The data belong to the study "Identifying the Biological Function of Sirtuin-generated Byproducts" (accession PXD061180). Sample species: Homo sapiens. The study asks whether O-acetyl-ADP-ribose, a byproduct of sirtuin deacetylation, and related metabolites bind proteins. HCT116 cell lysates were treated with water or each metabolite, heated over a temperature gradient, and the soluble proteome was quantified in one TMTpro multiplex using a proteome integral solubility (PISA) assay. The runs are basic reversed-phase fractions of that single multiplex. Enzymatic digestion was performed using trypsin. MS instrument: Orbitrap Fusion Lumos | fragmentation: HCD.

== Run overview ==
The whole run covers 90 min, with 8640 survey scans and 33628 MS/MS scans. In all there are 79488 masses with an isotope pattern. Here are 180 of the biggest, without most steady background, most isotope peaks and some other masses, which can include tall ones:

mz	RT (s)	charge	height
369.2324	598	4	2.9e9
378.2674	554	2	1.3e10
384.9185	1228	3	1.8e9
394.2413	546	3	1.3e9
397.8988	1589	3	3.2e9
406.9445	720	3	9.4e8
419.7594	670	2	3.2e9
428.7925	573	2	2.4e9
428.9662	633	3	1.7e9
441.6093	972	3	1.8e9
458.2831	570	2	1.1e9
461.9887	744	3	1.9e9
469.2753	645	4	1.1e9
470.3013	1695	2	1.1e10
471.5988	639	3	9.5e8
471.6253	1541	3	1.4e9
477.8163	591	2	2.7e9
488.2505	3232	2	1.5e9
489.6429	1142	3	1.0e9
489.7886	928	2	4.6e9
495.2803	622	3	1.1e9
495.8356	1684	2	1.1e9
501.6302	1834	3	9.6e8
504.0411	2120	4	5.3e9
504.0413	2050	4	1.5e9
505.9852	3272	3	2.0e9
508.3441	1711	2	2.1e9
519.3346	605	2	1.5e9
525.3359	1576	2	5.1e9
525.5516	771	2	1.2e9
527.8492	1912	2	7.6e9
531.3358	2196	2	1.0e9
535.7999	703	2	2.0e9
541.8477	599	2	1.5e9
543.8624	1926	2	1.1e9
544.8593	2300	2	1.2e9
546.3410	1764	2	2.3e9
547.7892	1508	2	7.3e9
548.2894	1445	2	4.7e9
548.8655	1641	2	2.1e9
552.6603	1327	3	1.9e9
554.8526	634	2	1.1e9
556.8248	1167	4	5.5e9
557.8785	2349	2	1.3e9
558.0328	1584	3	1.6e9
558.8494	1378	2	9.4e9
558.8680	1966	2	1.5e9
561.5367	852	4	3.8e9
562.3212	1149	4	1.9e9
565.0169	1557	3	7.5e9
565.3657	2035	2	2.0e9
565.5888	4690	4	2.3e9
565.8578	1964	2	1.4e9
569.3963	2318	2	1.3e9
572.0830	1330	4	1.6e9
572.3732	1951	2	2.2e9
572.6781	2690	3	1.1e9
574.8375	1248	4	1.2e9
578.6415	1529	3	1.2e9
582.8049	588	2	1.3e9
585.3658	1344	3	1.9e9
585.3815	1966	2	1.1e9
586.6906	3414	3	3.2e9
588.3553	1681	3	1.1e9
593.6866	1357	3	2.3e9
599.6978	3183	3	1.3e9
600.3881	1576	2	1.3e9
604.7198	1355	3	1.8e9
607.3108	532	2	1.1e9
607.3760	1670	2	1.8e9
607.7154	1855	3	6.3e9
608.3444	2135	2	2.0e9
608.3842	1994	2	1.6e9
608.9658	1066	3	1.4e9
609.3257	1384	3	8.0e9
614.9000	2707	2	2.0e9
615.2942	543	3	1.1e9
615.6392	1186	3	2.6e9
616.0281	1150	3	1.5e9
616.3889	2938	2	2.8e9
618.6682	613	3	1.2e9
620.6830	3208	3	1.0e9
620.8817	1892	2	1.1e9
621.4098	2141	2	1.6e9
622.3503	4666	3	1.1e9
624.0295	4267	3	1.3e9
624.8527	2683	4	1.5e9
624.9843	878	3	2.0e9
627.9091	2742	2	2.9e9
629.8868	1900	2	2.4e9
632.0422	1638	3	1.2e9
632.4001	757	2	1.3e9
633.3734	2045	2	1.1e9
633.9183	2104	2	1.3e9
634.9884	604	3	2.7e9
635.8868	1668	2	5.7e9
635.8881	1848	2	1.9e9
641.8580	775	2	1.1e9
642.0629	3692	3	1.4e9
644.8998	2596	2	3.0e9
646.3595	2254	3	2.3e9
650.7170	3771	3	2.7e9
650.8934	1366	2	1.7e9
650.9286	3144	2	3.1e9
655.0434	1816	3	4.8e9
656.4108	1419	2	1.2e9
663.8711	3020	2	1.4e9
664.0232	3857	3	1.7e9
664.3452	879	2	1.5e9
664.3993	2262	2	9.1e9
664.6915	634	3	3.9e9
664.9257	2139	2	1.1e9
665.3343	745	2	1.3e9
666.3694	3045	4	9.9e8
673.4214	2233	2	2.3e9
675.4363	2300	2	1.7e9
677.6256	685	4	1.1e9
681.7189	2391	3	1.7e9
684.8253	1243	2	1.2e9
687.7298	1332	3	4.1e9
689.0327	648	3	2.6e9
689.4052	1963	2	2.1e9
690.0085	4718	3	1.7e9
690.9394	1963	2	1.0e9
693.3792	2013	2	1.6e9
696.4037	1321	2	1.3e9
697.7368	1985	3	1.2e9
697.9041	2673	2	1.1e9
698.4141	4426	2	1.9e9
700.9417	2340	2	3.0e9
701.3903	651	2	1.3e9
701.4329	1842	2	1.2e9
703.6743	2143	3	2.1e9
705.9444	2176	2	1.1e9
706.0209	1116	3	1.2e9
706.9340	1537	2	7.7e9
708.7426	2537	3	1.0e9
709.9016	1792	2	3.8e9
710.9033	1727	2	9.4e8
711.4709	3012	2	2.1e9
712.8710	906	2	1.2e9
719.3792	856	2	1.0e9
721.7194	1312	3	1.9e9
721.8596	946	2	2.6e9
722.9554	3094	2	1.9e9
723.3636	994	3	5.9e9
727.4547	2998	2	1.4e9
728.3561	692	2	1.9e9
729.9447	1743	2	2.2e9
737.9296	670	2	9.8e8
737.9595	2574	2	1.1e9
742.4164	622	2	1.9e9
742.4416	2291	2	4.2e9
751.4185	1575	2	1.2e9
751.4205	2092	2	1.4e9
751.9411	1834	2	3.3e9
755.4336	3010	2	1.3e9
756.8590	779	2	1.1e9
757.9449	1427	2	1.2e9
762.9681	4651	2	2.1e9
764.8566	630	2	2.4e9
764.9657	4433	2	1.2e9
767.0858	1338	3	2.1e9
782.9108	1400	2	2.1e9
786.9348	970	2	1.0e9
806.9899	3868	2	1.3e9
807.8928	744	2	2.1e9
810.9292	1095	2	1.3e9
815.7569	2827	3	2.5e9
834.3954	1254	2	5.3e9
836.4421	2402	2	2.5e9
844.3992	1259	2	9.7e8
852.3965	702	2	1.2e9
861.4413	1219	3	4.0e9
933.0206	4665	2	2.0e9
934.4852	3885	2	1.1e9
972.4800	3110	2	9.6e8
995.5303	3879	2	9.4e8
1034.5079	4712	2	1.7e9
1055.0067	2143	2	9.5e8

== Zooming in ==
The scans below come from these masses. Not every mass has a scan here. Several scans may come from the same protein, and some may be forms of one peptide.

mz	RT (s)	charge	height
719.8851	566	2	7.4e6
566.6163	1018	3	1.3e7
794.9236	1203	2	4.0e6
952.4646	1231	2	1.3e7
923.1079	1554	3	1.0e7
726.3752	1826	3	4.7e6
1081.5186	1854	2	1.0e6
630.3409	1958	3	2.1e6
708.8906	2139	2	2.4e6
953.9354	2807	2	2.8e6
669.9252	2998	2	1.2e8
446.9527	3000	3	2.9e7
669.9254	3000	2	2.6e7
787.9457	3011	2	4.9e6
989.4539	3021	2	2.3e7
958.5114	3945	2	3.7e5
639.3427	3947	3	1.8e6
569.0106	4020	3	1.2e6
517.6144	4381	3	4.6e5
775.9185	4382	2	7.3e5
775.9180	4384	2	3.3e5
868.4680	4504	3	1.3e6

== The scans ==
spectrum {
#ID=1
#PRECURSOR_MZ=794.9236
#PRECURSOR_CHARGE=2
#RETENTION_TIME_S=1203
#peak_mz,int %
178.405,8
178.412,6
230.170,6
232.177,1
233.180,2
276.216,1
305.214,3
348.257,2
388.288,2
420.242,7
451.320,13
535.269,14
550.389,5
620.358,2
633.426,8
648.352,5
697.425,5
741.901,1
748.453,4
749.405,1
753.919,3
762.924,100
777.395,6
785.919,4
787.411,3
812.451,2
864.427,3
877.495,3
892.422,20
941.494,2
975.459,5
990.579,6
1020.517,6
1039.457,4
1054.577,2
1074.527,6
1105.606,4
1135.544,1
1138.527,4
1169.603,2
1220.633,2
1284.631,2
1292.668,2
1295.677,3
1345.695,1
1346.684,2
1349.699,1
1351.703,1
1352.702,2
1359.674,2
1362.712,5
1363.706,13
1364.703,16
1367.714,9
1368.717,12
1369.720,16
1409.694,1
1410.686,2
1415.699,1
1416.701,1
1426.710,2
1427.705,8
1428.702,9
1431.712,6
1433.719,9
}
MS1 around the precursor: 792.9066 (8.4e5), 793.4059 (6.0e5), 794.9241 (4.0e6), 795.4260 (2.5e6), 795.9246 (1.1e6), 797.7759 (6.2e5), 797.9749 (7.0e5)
Proposed sequence: (tmtpro)-DDIEN(deam)M(ox)VK(tmtpro) 99%
Protein: Stress-70 protein, mitochondrial (HSPA9, P38646)
Marked peaks:
305.214 cleaved tag
420.242 b1
451.320 y1
535.269 b2
550.389 y2
620.358 a3
633.426 y3-CH4SO
648.352 b3
697.425 y3
748.453 y4-CH4SO
749.405 a4
762.924 parent-CH4SO++
777.395 b4
785.919 parent-H2O++
812.451 y4
864.427 a5
877.495 y5-CH4SO
892.422 b5
941.494 y5
975.459 b6-CH4SO
990.579 y6-CH4SO
1039.457 b6
1054.577 y6
1074.527 b7-CH4SO
1105.606 y7-CH4SO
1138.527 b7
1169.603 y7

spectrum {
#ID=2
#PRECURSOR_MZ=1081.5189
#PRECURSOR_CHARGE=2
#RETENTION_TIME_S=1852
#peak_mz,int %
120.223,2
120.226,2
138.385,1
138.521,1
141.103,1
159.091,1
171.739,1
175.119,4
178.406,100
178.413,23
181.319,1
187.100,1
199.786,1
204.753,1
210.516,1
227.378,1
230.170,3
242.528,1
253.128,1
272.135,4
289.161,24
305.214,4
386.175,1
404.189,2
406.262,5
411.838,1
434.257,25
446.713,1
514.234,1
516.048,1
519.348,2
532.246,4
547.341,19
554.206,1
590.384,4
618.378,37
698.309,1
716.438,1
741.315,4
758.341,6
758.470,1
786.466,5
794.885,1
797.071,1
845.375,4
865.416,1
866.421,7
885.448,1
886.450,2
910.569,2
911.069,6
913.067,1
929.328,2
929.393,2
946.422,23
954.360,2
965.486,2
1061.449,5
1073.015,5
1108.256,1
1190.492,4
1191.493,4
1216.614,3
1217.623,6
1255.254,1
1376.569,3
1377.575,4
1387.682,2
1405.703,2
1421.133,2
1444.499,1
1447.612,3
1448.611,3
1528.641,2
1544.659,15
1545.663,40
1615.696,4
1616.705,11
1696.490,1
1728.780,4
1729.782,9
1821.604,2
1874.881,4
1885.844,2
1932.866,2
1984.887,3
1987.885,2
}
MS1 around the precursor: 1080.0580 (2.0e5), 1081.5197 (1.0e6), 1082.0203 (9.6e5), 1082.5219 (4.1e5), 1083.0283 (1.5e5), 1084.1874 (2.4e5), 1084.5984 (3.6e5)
Proposed sequence: (tmtpro)-ELAPAWEDTSPEQDNR 99%
Protein: Microtubule-associated protein 1A (MAP1A, P78559)
Marked peaks:
159.091 immonium W
175.119 y1
272.135 y2-NH3
289.161 y2
305.214 cleaved tag
386.175 y3-H2O
404.189 y3
406.262 a1
434.257 b1
514.234 y4-H2O
519.348 a2
532.246 y4
547.341 b2
590.384 a3
618.378 b3
741.315 y6-NH3
758.341 y6
758.470 a5
786.466 b5
845.375 y7
929.393 y8-NH3
946.422 y8
1061.449 y9
1073.015 parent-NH3++
1190.492 y10
1191.493 y10 M+1
1216.614 b8
1376.569 y11
1377.575 y11 M+1
1447.612 y12
1448.611 y12 M+1
1544.659 y13
1615.696 y14
1728.780 y15

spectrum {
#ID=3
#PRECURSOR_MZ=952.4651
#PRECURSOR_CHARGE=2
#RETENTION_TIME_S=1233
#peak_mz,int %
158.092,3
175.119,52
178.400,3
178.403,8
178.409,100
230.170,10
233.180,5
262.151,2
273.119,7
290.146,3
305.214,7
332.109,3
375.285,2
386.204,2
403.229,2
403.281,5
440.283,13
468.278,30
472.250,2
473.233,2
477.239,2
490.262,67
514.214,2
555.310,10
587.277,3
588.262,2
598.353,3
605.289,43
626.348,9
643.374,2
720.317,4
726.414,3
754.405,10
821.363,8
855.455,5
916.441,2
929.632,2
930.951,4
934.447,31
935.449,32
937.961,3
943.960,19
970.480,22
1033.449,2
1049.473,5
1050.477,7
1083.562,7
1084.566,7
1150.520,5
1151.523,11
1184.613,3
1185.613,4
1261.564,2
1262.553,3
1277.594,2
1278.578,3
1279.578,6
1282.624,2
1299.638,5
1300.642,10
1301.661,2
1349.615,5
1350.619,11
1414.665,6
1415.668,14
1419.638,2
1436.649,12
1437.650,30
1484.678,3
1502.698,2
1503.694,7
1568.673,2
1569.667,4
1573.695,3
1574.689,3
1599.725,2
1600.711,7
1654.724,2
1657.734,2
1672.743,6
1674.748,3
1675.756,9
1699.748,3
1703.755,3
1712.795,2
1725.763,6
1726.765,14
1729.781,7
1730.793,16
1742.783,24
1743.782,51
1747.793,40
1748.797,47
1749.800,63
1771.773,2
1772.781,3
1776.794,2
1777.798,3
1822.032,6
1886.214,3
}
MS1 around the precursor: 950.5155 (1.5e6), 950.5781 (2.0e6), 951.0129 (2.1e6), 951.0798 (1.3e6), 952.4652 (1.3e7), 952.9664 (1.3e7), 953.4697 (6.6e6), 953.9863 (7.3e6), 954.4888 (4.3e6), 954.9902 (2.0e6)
Proposed sequence: (tmtpro)-YSAQTDITDDSLDR 99%
Protein: Microtubule-associated protein 1A (MAP1A, P78559)
Marked peaks:
158.092 y1-NH3
175.119 y1
273.119 y2-NH3
290.146 y2
305.214 cleaved tag
332.109 internal TDD
386.204 y3-NH3
403.229 y3
440.283 a1
468.278 b1
472.250 y4-H2O
473.233 y4-NH3
490.262 y4
555.310 b2
587.277 y5-H2O
588.262 y5-NH3
598.353 a3
605.289 y5
626.348 b3
720.317 y6
726.414 a4
754.405 b4
821.363 y7
855.455 b5
916.441 y8-H2O
934.447 y8
935.449 y8 M+1
970.480 b6
1049.473 y9
1083.562 b7
1084.566 b7 M+1
1150.520 y10
1184.613 b8
1185.613 b8 M+1
1261.564 y11-NH3
1278.578 y11
1299.638 b9
1349.615 y12
1414.665 b10
1436.649 y13
1484.678 b11-NH3
1712.795 b13-NH3

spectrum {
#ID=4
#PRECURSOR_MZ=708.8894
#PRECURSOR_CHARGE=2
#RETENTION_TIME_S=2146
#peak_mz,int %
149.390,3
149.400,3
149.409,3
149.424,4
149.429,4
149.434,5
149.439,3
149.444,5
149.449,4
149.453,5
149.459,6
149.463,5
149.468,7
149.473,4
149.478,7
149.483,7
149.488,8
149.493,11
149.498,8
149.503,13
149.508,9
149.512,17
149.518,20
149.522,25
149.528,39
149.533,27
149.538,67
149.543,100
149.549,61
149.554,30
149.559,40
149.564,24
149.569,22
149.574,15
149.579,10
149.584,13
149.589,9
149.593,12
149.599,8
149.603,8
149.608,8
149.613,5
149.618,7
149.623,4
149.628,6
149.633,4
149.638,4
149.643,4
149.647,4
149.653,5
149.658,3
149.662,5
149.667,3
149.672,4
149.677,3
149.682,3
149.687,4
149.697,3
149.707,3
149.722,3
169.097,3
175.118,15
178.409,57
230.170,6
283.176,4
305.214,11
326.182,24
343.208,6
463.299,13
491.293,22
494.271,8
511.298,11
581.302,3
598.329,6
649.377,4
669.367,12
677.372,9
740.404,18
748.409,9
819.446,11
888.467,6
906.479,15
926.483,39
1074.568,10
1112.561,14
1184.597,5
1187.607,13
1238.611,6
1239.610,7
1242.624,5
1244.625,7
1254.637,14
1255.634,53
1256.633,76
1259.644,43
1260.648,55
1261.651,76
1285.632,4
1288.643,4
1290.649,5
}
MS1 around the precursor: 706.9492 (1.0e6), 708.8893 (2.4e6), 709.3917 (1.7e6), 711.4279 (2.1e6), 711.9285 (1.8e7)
Proposed sequence: (tmtpro)-WWAASPAPAR 99%
Protein: LEM domain-containing protein 2 (LEMD2, Q8NC56)
Marked peaks:
175.118 y1
305.214 cleaved tag
326.182 y3-NH3
343.208 y3
463.299 a1
491.293 b1
494.271 y5-NH3
511.298 y5
581.302 y6-NH3
598.329 y6
649.377 a2
669.367 y7
677.372 b2
740.404 y8
748.409 b3
819.446 b4
888.467 b5-H2O
906.479 b5
926.483 y9
1074.568 b7

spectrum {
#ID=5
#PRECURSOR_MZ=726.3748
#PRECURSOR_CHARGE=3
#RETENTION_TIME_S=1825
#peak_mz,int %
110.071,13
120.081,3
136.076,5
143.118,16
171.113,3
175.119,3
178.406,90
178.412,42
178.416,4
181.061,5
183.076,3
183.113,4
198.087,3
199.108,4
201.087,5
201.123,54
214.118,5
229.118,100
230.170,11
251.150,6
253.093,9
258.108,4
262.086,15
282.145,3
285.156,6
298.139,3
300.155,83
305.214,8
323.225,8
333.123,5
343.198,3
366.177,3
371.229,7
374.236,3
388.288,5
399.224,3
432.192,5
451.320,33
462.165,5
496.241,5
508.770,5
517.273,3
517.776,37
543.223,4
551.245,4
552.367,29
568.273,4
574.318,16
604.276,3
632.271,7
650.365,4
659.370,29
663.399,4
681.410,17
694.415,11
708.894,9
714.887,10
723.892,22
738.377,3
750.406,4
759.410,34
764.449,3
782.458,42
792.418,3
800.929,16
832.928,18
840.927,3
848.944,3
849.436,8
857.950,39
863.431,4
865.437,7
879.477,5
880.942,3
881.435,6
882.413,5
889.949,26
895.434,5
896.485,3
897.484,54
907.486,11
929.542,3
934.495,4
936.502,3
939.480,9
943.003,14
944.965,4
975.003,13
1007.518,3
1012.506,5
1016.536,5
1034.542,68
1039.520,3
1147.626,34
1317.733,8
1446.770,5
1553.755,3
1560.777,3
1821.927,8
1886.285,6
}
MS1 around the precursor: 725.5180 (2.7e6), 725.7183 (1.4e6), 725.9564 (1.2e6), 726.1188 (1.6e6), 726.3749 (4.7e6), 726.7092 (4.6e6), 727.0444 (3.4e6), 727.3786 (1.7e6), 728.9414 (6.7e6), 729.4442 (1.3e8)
Proposed sequence: VEAVNM(ox)AEGIIHDTETK(tmtpro) 99%
Protein: Stress-70 protein, mitochondrial (HSPA9, P38646)
Marked peaks:
110.071 immonium H
143.118 internal AV-CO
171.113 internal AV
183.076 internal EA-H2O
201.087 internal EA
201.123 a2
214.118 internal VN
229.118 b2
251.150 internal IH
253.093 internal HD
258.108 internal AEG
262.086 internal NM(ox)
282.145 b3-H2O
285.156 internal AVN
300.155 b3
305.214 cleaved tag
333.123 internal NM(ox)A
366.177 internal IHD
371.229 a4
399.224 b4
432.192 internal AVNM(ox)
451.320 y1
462.165 internal NM(ox)AE
496.241 b5-NH3
508.770 y6-H2O++
517.776 y6++
552.367 y2
574.318 y7++
650.365 y9-H2O++
659.370 y9++
663.399 y3-H2O
681.410 y3
714.887 y10-H2O++
723.892 y10++
750.406 y11-H2O++
759.410 y11++
764.449 y4-H2O
782.458 y4
800.929 y12-CH4SO++
832.928 y12++
857.950 y13-CH4SO++
879.477 y5-H2O
880.942 y13-H2O++
881.435 y13-NH3++
889.949 y13++
897.484 y5
907.486 y14-CH4SO++
939.480 y14++
943.003 y15-CH4SO++
975.003 y15++
1007.518 y16-CH4SO++
1016.536 y6-H2O
1034.542 y6
1039.520 y16++
1147.626 y7
1317.733 y9
1446.770 y10

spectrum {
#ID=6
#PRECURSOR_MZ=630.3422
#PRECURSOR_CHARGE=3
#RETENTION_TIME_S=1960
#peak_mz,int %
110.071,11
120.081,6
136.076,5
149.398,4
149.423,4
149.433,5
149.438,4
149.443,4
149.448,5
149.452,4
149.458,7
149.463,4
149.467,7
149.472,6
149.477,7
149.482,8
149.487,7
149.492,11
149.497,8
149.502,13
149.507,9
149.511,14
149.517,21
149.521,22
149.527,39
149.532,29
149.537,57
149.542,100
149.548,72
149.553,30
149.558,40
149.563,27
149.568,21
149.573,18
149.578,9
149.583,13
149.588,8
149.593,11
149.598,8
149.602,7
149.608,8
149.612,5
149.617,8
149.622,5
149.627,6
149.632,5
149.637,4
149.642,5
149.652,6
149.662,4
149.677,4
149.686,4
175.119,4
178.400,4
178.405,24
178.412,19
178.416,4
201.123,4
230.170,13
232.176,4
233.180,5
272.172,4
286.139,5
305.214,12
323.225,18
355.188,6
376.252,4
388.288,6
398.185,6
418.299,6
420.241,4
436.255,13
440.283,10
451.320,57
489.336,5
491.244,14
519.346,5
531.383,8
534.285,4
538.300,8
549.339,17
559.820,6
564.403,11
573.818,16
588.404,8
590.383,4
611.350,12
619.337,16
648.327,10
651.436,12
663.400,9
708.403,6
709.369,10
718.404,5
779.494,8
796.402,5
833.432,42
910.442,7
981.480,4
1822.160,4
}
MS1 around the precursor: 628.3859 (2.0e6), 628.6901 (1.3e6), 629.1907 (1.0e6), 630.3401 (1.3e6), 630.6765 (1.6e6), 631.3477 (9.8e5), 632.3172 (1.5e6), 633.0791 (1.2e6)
Proposed sequence: (tmtpro)-MLC(cam)SNAEGASLK(tmtpro) 90%
Protein: BTB/POZ domain-containing protein KCTD9 (KCTD9, Q7L273)
Marked peaks:
305.214 cleaved tag
436.255 b1
451.320 y1
549.339 b2
564.403 y2
651.436 y3
709.369 b3
779.494 y5
796.402 b4
910.442 b5
981.480 b6

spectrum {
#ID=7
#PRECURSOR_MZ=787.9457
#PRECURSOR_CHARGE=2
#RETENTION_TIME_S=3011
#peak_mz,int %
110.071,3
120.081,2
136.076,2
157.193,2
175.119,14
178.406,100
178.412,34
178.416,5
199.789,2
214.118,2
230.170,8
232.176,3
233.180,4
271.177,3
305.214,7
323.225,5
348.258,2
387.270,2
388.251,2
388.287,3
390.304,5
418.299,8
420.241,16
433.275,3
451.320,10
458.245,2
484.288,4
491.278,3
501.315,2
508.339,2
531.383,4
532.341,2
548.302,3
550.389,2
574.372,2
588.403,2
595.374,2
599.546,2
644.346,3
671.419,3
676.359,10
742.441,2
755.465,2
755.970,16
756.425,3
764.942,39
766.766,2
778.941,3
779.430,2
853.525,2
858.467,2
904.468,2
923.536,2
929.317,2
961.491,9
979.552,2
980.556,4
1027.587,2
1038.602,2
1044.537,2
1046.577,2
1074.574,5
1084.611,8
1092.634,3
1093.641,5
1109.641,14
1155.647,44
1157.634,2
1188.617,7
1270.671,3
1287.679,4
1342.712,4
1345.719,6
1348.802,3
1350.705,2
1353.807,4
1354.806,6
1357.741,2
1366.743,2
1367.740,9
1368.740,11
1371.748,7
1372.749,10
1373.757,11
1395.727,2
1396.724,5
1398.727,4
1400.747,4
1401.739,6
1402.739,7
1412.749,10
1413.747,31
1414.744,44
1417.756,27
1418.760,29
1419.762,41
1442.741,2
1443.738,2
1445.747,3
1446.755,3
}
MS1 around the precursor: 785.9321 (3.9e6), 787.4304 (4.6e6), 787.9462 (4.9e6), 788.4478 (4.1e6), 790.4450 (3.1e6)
Proposed sequence: (tmtpro)-DAGQIS(fo)GLNVLR 85%
Protein: Stress-70 protein, mitochondrial (HSPA9, P38646)
Marked peaks:
175.119 y1
271.177 y2-NH3
305.214 cleaved tag
387.270 y3
420.241 b1
484.288 y4-NH3
491.278 b2
501.315 y4
548.302 b3
671.419 y6
676.359 b4
778.941 parent-H2O++
779.430 parent-NH3++
904.468 b6
961.491 b7
1027.587 y9
1046.577 a8
1074.574 b8
1084.611 y10
1155.647 y11
1188.617 b9
1287.679 b10

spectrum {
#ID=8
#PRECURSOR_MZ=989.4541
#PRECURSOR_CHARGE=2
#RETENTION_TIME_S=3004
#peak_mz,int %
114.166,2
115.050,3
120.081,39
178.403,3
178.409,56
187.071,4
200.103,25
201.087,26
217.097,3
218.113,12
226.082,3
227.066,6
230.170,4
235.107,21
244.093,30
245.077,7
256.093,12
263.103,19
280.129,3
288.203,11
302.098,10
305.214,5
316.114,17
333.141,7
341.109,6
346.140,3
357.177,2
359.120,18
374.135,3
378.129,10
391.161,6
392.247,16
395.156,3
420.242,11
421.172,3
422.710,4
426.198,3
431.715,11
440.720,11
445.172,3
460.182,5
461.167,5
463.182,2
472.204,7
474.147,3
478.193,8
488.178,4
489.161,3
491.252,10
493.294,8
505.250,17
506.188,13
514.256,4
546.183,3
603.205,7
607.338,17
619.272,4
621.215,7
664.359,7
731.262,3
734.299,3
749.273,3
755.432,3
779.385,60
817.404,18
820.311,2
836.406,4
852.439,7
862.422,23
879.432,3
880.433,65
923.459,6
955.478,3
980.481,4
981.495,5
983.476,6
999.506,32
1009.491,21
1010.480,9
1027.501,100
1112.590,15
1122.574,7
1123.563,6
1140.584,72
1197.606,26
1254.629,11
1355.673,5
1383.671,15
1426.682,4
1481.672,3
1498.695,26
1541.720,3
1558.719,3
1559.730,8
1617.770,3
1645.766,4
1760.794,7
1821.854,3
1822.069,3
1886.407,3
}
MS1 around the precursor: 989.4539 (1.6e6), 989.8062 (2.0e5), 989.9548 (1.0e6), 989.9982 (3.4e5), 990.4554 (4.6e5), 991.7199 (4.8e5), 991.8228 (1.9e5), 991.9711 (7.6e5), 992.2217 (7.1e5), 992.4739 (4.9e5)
Proposed sequence: (tmtpro)-STNGDTFLGGEDFDQA 99%
Protein: Stress-70 protein, mitochondrial (HSPA9, P38646)
Marked peaks:
115.050 internal GG
120.081 immonium F
187.071 internal GE
200.103 y2-H2O
201.087 y2-NH3
218.113 y2
227.066 internal ED-H2O
235.107 internal DF-CO
244.093 internal DQ
245.077 internal ED
263.103 internal DF
302.098 internal GED
305.214 cleaved tag
316.114 y3-NH3
333.141 y3
357.177 internal LGGE
359.120 internal GGED
378.129 internal DFD
391.161 internal FDQ
392.247 b1
421.172 internal GDTF
463.182 y4-NH3
493.294 b2
506.188 internal DFDQ
607.338 b3
664.359 b4
779.385 b5
820.311 y8-H2O
852.439 a6
862.422 b6-H2O
880.433 b6
999.506 a7
1009.491 b7-H2O
1010.480 b7-NH3
1027.501 b7
1112.590 a8
1122.574 b8-H2O
1123.563 b8-NH3
1140.584 b8
1197.606 b9
1254.629 b10
1355.673 a11
1383.671 b11
1481.672 b12-NH3
1498.695 b12
1617.770 a13
1645.766 b13
1760.794 b14

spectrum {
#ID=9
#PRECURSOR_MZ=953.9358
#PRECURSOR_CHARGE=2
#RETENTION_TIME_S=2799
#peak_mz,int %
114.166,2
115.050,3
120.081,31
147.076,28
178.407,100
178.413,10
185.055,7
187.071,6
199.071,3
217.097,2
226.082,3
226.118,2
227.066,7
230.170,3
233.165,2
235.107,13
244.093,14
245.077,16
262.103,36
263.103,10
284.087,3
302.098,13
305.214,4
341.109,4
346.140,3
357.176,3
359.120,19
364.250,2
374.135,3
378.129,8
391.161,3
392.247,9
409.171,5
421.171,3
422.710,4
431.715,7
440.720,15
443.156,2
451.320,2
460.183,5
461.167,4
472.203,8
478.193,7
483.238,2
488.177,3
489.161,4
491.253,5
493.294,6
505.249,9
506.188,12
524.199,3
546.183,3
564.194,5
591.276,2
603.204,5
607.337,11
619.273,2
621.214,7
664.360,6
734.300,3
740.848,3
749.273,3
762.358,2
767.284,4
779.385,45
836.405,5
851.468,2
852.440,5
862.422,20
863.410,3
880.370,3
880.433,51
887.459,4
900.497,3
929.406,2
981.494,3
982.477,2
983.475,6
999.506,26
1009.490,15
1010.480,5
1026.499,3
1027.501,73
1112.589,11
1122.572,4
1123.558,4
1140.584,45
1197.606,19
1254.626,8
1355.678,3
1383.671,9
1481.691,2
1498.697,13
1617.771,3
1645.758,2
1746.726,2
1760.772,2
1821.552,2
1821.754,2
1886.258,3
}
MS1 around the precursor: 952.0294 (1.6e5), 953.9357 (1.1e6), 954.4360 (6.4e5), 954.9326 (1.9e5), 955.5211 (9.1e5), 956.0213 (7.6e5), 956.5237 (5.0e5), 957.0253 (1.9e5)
Compared with scan 8, this peptide measures about 71.04 Da lighter. The peaks in common include scan 8's b6, b7, b8, b9, b10, b11, b12 and b13. Moved by the same mass: scan 8's y2 to 147.076 (y1 here), y3 to 262.103 (y2 here).
Proposed sequence: (tmtpro)-STNGDTFLGGEDFDQ 99%
Protein: Stress-70 protein, mitochondrial (HSPA9, P38646)
Marked peaks:
115.050 internal GG
120.081 immonium F
147.076 y1
187.071 internal GE
235.107 internal DF-CO
244.093 y2-H2O
245.077 y2-NH3
262.103 y2
263.103 internal DF
284.087 internal GED-H2O
302.098 internal GED
305.214 cleaved tag
357.176 internal LGGE
359.120 internal GGED
364.250 a1
378.129 internal DFD
391.161 y3-H2O
392.247 b1
409.171 y3
421.171 internal GDTF
493.294 b2
506.188 y4-H2O
524.199 y4
607.337 b3
664.360 b4
749.273 y7-H2O
762.358 b5-NH3
767.284 y7
779.385 b5
852.440 a6
862.422 b6-H2O
863.410 b6-NH3
880.370 y8
880.433 b6
999.506 a7
1009.490 b7-H2O
1010.480 b7-NH3
1027.501 b7
1112.589 a8
1122.572 b8-H2O
1123.558 b8-NH3
1140.584 b8
1197.606 b9
1254.626 b10
1355.678 a11
1383.671 b11
1498.697 b12
1617.771 a13
1645.758 b13

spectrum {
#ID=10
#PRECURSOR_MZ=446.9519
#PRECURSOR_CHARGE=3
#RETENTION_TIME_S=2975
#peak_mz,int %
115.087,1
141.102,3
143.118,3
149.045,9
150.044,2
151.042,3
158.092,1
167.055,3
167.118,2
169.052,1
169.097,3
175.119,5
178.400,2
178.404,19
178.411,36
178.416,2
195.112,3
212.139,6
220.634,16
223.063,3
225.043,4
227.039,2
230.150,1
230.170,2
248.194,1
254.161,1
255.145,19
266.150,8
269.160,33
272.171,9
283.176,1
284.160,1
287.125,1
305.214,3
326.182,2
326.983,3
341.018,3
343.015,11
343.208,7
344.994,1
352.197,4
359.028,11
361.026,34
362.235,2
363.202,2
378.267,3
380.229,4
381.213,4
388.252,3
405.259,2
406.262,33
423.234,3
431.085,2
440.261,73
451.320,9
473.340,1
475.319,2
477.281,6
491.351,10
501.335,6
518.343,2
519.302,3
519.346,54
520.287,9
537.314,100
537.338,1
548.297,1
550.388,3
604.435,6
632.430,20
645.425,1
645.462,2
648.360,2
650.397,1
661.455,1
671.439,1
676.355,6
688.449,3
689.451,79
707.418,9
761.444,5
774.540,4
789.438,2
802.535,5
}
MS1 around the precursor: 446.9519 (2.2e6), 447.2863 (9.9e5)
Proposed sequence: (tmtpro)-TLIGIPPAPR 99%
Protein: Stress-70 protein, mitochondrial (HSPA9, P38646)
Marked peaks:
141.102 internal PA-CO
158.092 y1-NH3
167.118 internal PP-CO
169.097 internal PA
175.119 y1
195.112 internal PP
220.634 y4++
254.161 y2-H2O
255.145 y2-NH3
266.150 internal PPA
269.160 y5++
272.171 y2
305.214 cleaved tag
326.182 y3-NH3
343.208 y3
363.202 internal PPAP
378.267 a1
406.262 b1
423.234 y4-NH3
440.261 y4
491.351 a2
501.335 b2-H2O
519.346 b2
520.287 y5-NH3
537.314 y5
604.435 a3
632.430 b3
650.397 y6
661.455 a4
671.439 b4-H2O
689.451 b4
707.418 y7
774.540 a5
802.535 b5

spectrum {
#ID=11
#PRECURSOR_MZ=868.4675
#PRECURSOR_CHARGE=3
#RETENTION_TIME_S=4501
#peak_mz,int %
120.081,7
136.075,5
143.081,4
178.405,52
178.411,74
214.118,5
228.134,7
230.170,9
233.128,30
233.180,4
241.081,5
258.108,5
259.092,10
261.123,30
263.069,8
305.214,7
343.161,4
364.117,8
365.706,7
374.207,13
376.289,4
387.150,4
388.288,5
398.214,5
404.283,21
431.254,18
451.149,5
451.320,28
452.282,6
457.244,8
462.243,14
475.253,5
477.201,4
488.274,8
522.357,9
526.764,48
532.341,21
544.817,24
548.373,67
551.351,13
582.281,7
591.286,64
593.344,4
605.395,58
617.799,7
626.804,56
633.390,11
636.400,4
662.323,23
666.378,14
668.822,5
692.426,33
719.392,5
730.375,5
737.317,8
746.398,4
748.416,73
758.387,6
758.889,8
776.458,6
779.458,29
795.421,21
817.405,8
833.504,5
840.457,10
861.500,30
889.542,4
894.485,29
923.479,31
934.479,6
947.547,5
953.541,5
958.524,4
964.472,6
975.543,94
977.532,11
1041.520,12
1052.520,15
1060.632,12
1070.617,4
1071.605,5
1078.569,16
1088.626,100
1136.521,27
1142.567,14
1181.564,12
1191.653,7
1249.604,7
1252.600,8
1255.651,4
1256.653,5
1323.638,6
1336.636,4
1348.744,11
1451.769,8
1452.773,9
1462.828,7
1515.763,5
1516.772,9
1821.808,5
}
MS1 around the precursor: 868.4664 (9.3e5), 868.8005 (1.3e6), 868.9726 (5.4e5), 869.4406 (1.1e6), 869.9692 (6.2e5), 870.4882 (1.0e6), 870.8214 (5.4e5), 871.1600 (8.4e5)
Proposed sequence: (tmtpro)-VQTDINLPYLTM(ox)DSSGPK(tmtpro) 99%
Protein: Stress-70 protein, mitochondrial (HSPA9, P38646)
Marked peaks:
136.075 immonium Y
228.134 internal IN
233.128 internal PY-CO
261.123 internal PY
263.069 internal M(ox)D
305.214 cleaved tag
343.161 internal DIN
364.117 internal TM(ox)D
374.207 internal LPY
376.289 a1
404.283 b1
451.149 internal TM(ox)DS
451.320 y1
475.253 internal PYLT
477.201 internal LTM(ox)D
532.341 b2
548.373 y2
605.395 y3
633.390 b3
692.426 y4
737.317 internal PYLTM(ox)D
748.416 b4
758.387 y11++
758.889 y11++ M+1
779.458 y5
833.504 a5
861.500 b5
894.485 y6
947.547 a6
958.524 b6-NH3
975.543 b6
1041.520 y7
1060.632 a7
1070.617 b7-H2O
1071.605 b7-NH3
1078.569 y8-CH4SO
1088.626 b7
1142.567 y8
1191.653 y9-CH4SO
1255.651 y9
1256.653 y9 M+1
1348.744 b9
1451.769 y11-CH4SO
1452.773 y11-CH4SO M+1
1515.763 y11
1516.772 y11 M+1

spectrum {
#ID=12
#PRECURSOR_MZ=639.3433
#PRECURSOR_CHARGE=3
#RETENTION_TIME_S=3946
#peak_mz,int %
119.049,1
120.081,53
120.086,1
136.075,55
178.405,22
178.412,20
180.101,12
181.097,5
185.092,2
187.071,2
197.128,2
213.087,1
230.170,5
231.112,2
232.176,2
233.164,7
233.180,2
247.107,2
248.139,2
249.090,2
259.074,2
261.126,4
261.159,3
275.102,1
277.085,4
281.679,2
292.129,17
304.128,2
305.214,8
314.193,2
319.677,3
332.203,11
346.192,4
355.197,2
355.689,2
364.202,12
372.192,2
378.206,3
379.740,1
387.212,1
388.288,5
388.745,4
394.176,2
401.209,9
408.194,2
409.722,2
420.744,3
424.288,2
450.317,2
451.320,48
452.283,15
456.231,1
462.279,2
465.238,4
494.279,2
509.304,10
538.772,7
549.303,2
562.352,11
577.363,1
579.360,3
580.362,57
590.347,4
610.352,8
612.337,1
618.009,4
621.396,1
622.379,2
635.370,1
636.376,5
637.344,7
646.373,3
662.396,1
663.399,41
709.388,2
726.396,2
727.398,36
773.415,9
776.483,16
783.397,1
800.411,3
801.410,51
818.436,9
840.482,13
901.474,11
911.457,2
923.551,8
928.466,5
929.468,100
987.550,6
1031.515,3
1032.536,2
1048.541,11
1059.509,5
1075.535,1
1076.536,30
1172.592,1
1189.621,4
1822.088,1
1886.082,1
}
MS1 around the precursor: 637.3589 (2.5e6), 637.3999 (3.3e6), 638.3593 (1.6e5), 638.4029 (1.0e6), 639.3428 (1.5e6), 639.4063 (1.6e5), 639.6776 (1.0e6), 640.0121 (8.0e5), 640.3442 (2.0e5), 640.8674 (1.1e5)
Proposed sequence: (tmtpro)-FGEYQFLM(ox)EK(tmtpro) 99%
Protein: TRAF-interacting protein with FHA domain-containing protein A (TIFA, Q96CG3)
Marked peaks:
120.081 immonium F
136.075 immonium Y
187.071 internal GE
233.164 internal FL-CO
249.090 internal M(ox)E-CO
259.074 internal M(ox)E-H2O
261.126 internal LM(ox)
261.159 internal FL
277.085 internal M(ox)E
281.679 y2-H2O++
292.129 internal YQ
305.214 cleaved tag
332.203 y3-CH4SO++
355.197 y3-H2O++
355.689 y3-NH3++
364.202 y3++
388.745 y4-CH4SO++
408.194 internal FLM(ox)
420.744 y4++
424.288 a1
451.320 y1
452.283 b1
462.279 y5-CH4SO++
494.279 y5++
509.304 b2
549.303 y6-H2O++
562.352 y2-H2O
580.362 y2
610.352 a3
618.009 parent-CH4SO+++
663.399 y3-CH4SO
709.388 y3-H2O
727.398 y3
773.415 a4
776.483 y4-CH4SO
783.397 b4-H2O
801.410 b4
840.482 y4
901.474 a5
911.457 b5-H2O
923.551 y5-CH4SO
929.468 b5
987.550 y5
1048.541 a6
1059.509 b6-NH3
1076.536 b6
1172.592 b7-NH3
1189.621 b7

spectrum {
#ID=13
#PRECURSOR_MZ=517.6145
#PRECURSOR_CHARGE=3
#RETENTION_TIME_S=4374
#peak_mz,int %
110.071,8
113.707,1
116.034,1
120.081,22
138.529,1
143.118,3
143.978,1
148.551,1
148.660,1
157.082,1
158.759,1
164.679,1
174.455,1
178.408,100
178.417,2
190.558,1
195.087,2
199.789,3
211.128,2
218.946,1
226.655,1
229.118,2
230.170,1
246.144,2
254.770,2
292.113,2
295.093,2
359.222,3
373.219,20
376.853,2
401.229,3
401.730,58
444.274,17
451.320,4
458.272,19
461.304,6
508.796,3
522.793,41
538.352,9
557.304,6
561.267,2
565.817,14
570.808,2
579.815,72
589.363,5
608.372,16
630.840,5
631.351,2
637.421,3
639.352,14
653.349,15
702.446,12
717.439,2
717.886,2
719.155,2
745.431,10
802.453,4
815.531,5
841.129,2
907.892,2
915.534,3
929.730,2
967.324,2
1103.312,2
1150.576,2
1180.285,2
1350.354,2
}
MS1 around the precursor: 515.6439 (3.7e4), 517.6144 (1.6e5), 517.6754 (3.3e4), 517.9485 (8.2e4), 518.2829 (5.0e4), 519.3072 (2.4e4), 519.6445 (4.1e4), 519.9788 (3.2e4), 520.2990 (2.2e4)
Proposed sequence: (tmtpro)-GVFHGIENFIN 99%
Protein: Glutamate dehydrogenase 1, mitochondrial (GLUD1, P00367) (or a close relative)
Marked peaks:
110.071 immonium H
116.034 y1-NH3
120.081 immonium F
195.087 internal HG
229.118 y2-NH3
246.144 y2
373.219 b4++
401.730 b5++
458.272 b6++
461.304 b2
522.793 b7++
570.808 b8-H2O++
579.815 b8++
608.372 b3
653.349 b9++
717.439 a4
745.431 b4
802.453 b5
915.534 b6

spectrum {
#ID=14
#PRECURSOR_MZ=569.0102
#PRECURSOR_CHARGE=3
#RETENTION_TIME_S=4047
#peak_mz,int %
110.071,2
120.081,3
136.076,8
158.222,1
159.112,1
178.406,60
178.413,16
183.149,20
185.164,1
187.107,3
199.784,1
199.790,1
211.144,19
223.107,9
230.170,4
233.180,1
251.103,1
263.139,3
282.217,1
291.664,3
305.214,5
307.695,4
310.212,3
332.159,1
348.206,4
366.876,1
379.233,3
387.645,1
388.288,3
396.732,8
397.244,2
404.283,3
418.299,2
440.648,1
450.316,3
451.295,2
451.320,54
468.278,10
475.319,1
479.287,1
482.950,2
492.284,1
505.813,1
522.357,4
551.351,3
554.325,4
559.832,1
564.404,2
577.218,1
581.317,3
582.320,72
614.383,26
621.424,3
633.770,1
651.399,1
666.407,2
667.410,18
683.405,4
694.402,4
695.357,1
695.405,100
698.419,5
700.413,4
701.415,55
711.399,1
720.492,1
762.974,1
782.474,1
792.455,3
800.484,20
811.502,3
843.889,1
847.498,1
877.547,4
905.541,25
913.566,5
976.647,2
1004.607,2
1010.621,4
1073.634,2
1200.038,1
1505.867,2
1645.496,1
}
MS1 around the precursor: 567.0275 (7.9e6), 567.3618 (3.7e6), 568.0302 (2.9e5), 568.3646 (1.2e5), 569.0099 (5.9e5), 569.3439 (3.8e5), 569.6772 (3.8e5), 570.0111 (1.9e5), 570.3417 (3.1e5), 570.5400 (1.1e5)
Proposed sequence: (tmtpro)-YNIPLVSYK(tmtpro) 99%
Protein: SNF-related serine/threonine-protein kinase (SNRK, Q9NRH2)
Marked peaks:
136.076 immonium Y
159.112 internal VS-CO
183.149 internal IP-CO
187.107 internal VS
211.144 internal IP
223.107 internal SY-CO
251.103 internal SY
305.214 cleaved tag
307.695 y2++
310.212 internal PLV
397.244 internal PLVS
451.320 y1
468.278 b1
505.813 y6++
554.325 a2
582.320 b2
614.383 y2
667.410 a3
683.405 y3-H2O
695.405 b3
701.415 y3
782.474 y4-H2O
792.455 b4
800.484 y4
877.547 a5
905.541 b5
913.566 y5
1004.607 b6
1010.621 y6
1073.634 b7-H2O

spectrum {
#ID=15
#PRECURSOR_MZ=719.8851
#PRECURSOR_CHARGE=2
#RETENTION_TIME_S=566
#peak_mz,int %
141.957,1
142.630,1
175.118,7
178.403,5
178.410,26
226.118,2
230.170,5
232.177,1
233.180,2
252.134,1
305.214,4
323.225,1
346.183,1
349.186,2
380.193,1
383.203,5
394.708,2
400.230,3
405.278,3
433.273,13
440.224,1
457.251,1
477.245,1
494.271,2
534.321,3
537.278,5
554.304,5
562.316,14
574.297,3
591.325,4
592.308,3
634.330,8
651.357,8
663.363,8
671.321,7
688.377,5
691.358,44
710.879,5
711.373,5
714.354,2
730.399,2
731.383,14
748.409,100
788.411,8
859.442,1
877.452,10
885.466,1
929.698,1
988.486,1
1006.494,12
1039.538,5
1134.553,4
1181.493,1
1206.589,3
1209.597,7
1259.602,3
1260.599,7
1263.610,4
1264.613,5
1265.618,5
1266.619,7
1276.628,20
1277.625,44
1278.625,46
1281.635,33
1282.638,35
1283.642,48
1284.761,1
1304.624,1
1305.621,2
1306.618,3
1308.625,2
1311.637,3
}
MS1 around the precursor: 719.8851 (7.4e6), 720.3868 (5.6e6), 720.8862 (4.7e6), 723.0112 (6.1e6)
Proposed sequence: (tmtpro)-QEEPPPGPQR 99%
Protein: Telomerase RNA component interacting RNase (TRIR, Q9BQ61)
Marked peaks:
175.118 y1
226.118 internal PQ
252.134 internal PPG
305.214 cleaved tag
349.186 internal PPPG
380.193 internal PGPQ
383.203 y3-NH3
400.230 y3
405.278 a1
433.273 b1
440.224 y4-NH3
457.251 y4
477.245 internal PPGPQ
534.321 a2
537.278 y5-NH3
554.304 y5
562.316 b2
574.297 internal PPPGPQ
634.330 y6-NH3
651.357 y6
663.363 a3
691.358 b3
710.879 parent-H2O++
711.373 parent-NH3++
731.383 y7-NH3
748.409 y7
788.411 b4
859.442 y8-H2O
877.452 y8
885.466 b5
988.486 y9-H2O
1006.494 y9
1039.538 b7

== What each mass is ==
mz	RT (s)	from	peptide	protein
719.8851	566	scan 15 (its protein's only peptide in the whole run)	(tmtpro)-QEEPPPGPQR	TRIR (rests on one peptide)
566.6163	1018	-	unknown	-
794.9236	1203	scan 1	(tmtpro)-DDIEN(deam)M(ox)VK(tmtpro)	HSPA9
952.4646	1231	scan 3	(tmtpro)-YSAQTDITDDSLDR	MAP1A
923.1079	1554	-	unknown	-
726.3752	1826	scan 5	VEAVNM(ox)AEGIIHDTETK(tmtpro)	HSPA9
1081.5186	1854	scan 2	(tmtpro)-ELAPAWEDTSPEQDNR	MAP1A
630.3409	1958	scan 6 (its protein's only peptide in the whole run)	(tmtpro)-MLC(cam)SNAEGASLK(tmtpro)	KCTD9 (rests on one peptide)
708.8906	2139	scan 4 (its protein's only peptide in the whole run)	(tmtpro)-WWAASPAPAR	LEMD2 (rests on one peptide)
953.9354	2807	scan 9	(tmtpro)-STNGDTFLGGEDFDQ	HSPA9
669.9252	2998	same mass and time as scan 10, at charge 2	(tmtpro)-TLIGIPPAPR	HSPA9
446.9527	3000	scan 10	(tmtpro)-TLIGIPPAPR	HSPA9
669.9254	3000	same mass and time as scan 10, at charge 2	(tmtpro)-TLIGIPPAPR	HSPA9
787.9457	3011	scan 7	(tmtpro)-DAGQIS(fo)GLNVLR	HSPA9
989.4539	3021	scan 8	(tmtpro)-STNGDTFLGGEDFDQA	HSPA9
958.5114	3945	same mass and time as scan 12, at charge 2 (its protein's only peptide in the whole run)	(tmtpro)-FGEYQFLM(ox)EK(tmtpro)	TIFA (rests on one peptide)
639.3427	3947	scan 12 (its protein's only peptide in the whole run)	(tmtpro)-FGEYQFLM(ox)EK(tmtpro)	TIFA (rests on one peptide)
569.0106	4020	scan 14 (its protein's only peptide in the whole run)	(tmtpro)-YNIPLVSYK(tmtpro)	SNRK (rests on one peptide)
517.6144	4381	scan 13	(tmtpro)-GVFHGIENFIN	GLUD1 (or a close relative)
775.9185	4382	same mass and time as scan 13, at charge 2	(tmtpro)-GVFHGIENFIN	GLUD1 (or a close relative)
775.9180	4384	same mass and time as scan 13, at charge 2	(tmtpro)-GVFHGIENFIN	GLUD1 (or a close relative)
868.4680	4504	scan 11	(tmtpro)-VQTDINLPYLTM(ox)DSSGPK(tmtpro)	HSPA9

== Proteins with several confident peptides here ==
- Scans 1, 5, 7, 8, 9, 10 and 11: 7 peptides of Stress-70 protein, mitochondrial (HSPA9, P38646). These scans cover residues 207-218, 266-281, 323-340, 504-513, 556-563 and 579-595 of its 679 residues.
- Scans 2 and 3: 2 peptides of Microtubule-associated protein 1A (MAP1A, P78559). These scans cover residues 1273-1286 and 1666-1681 of its 2803 residues.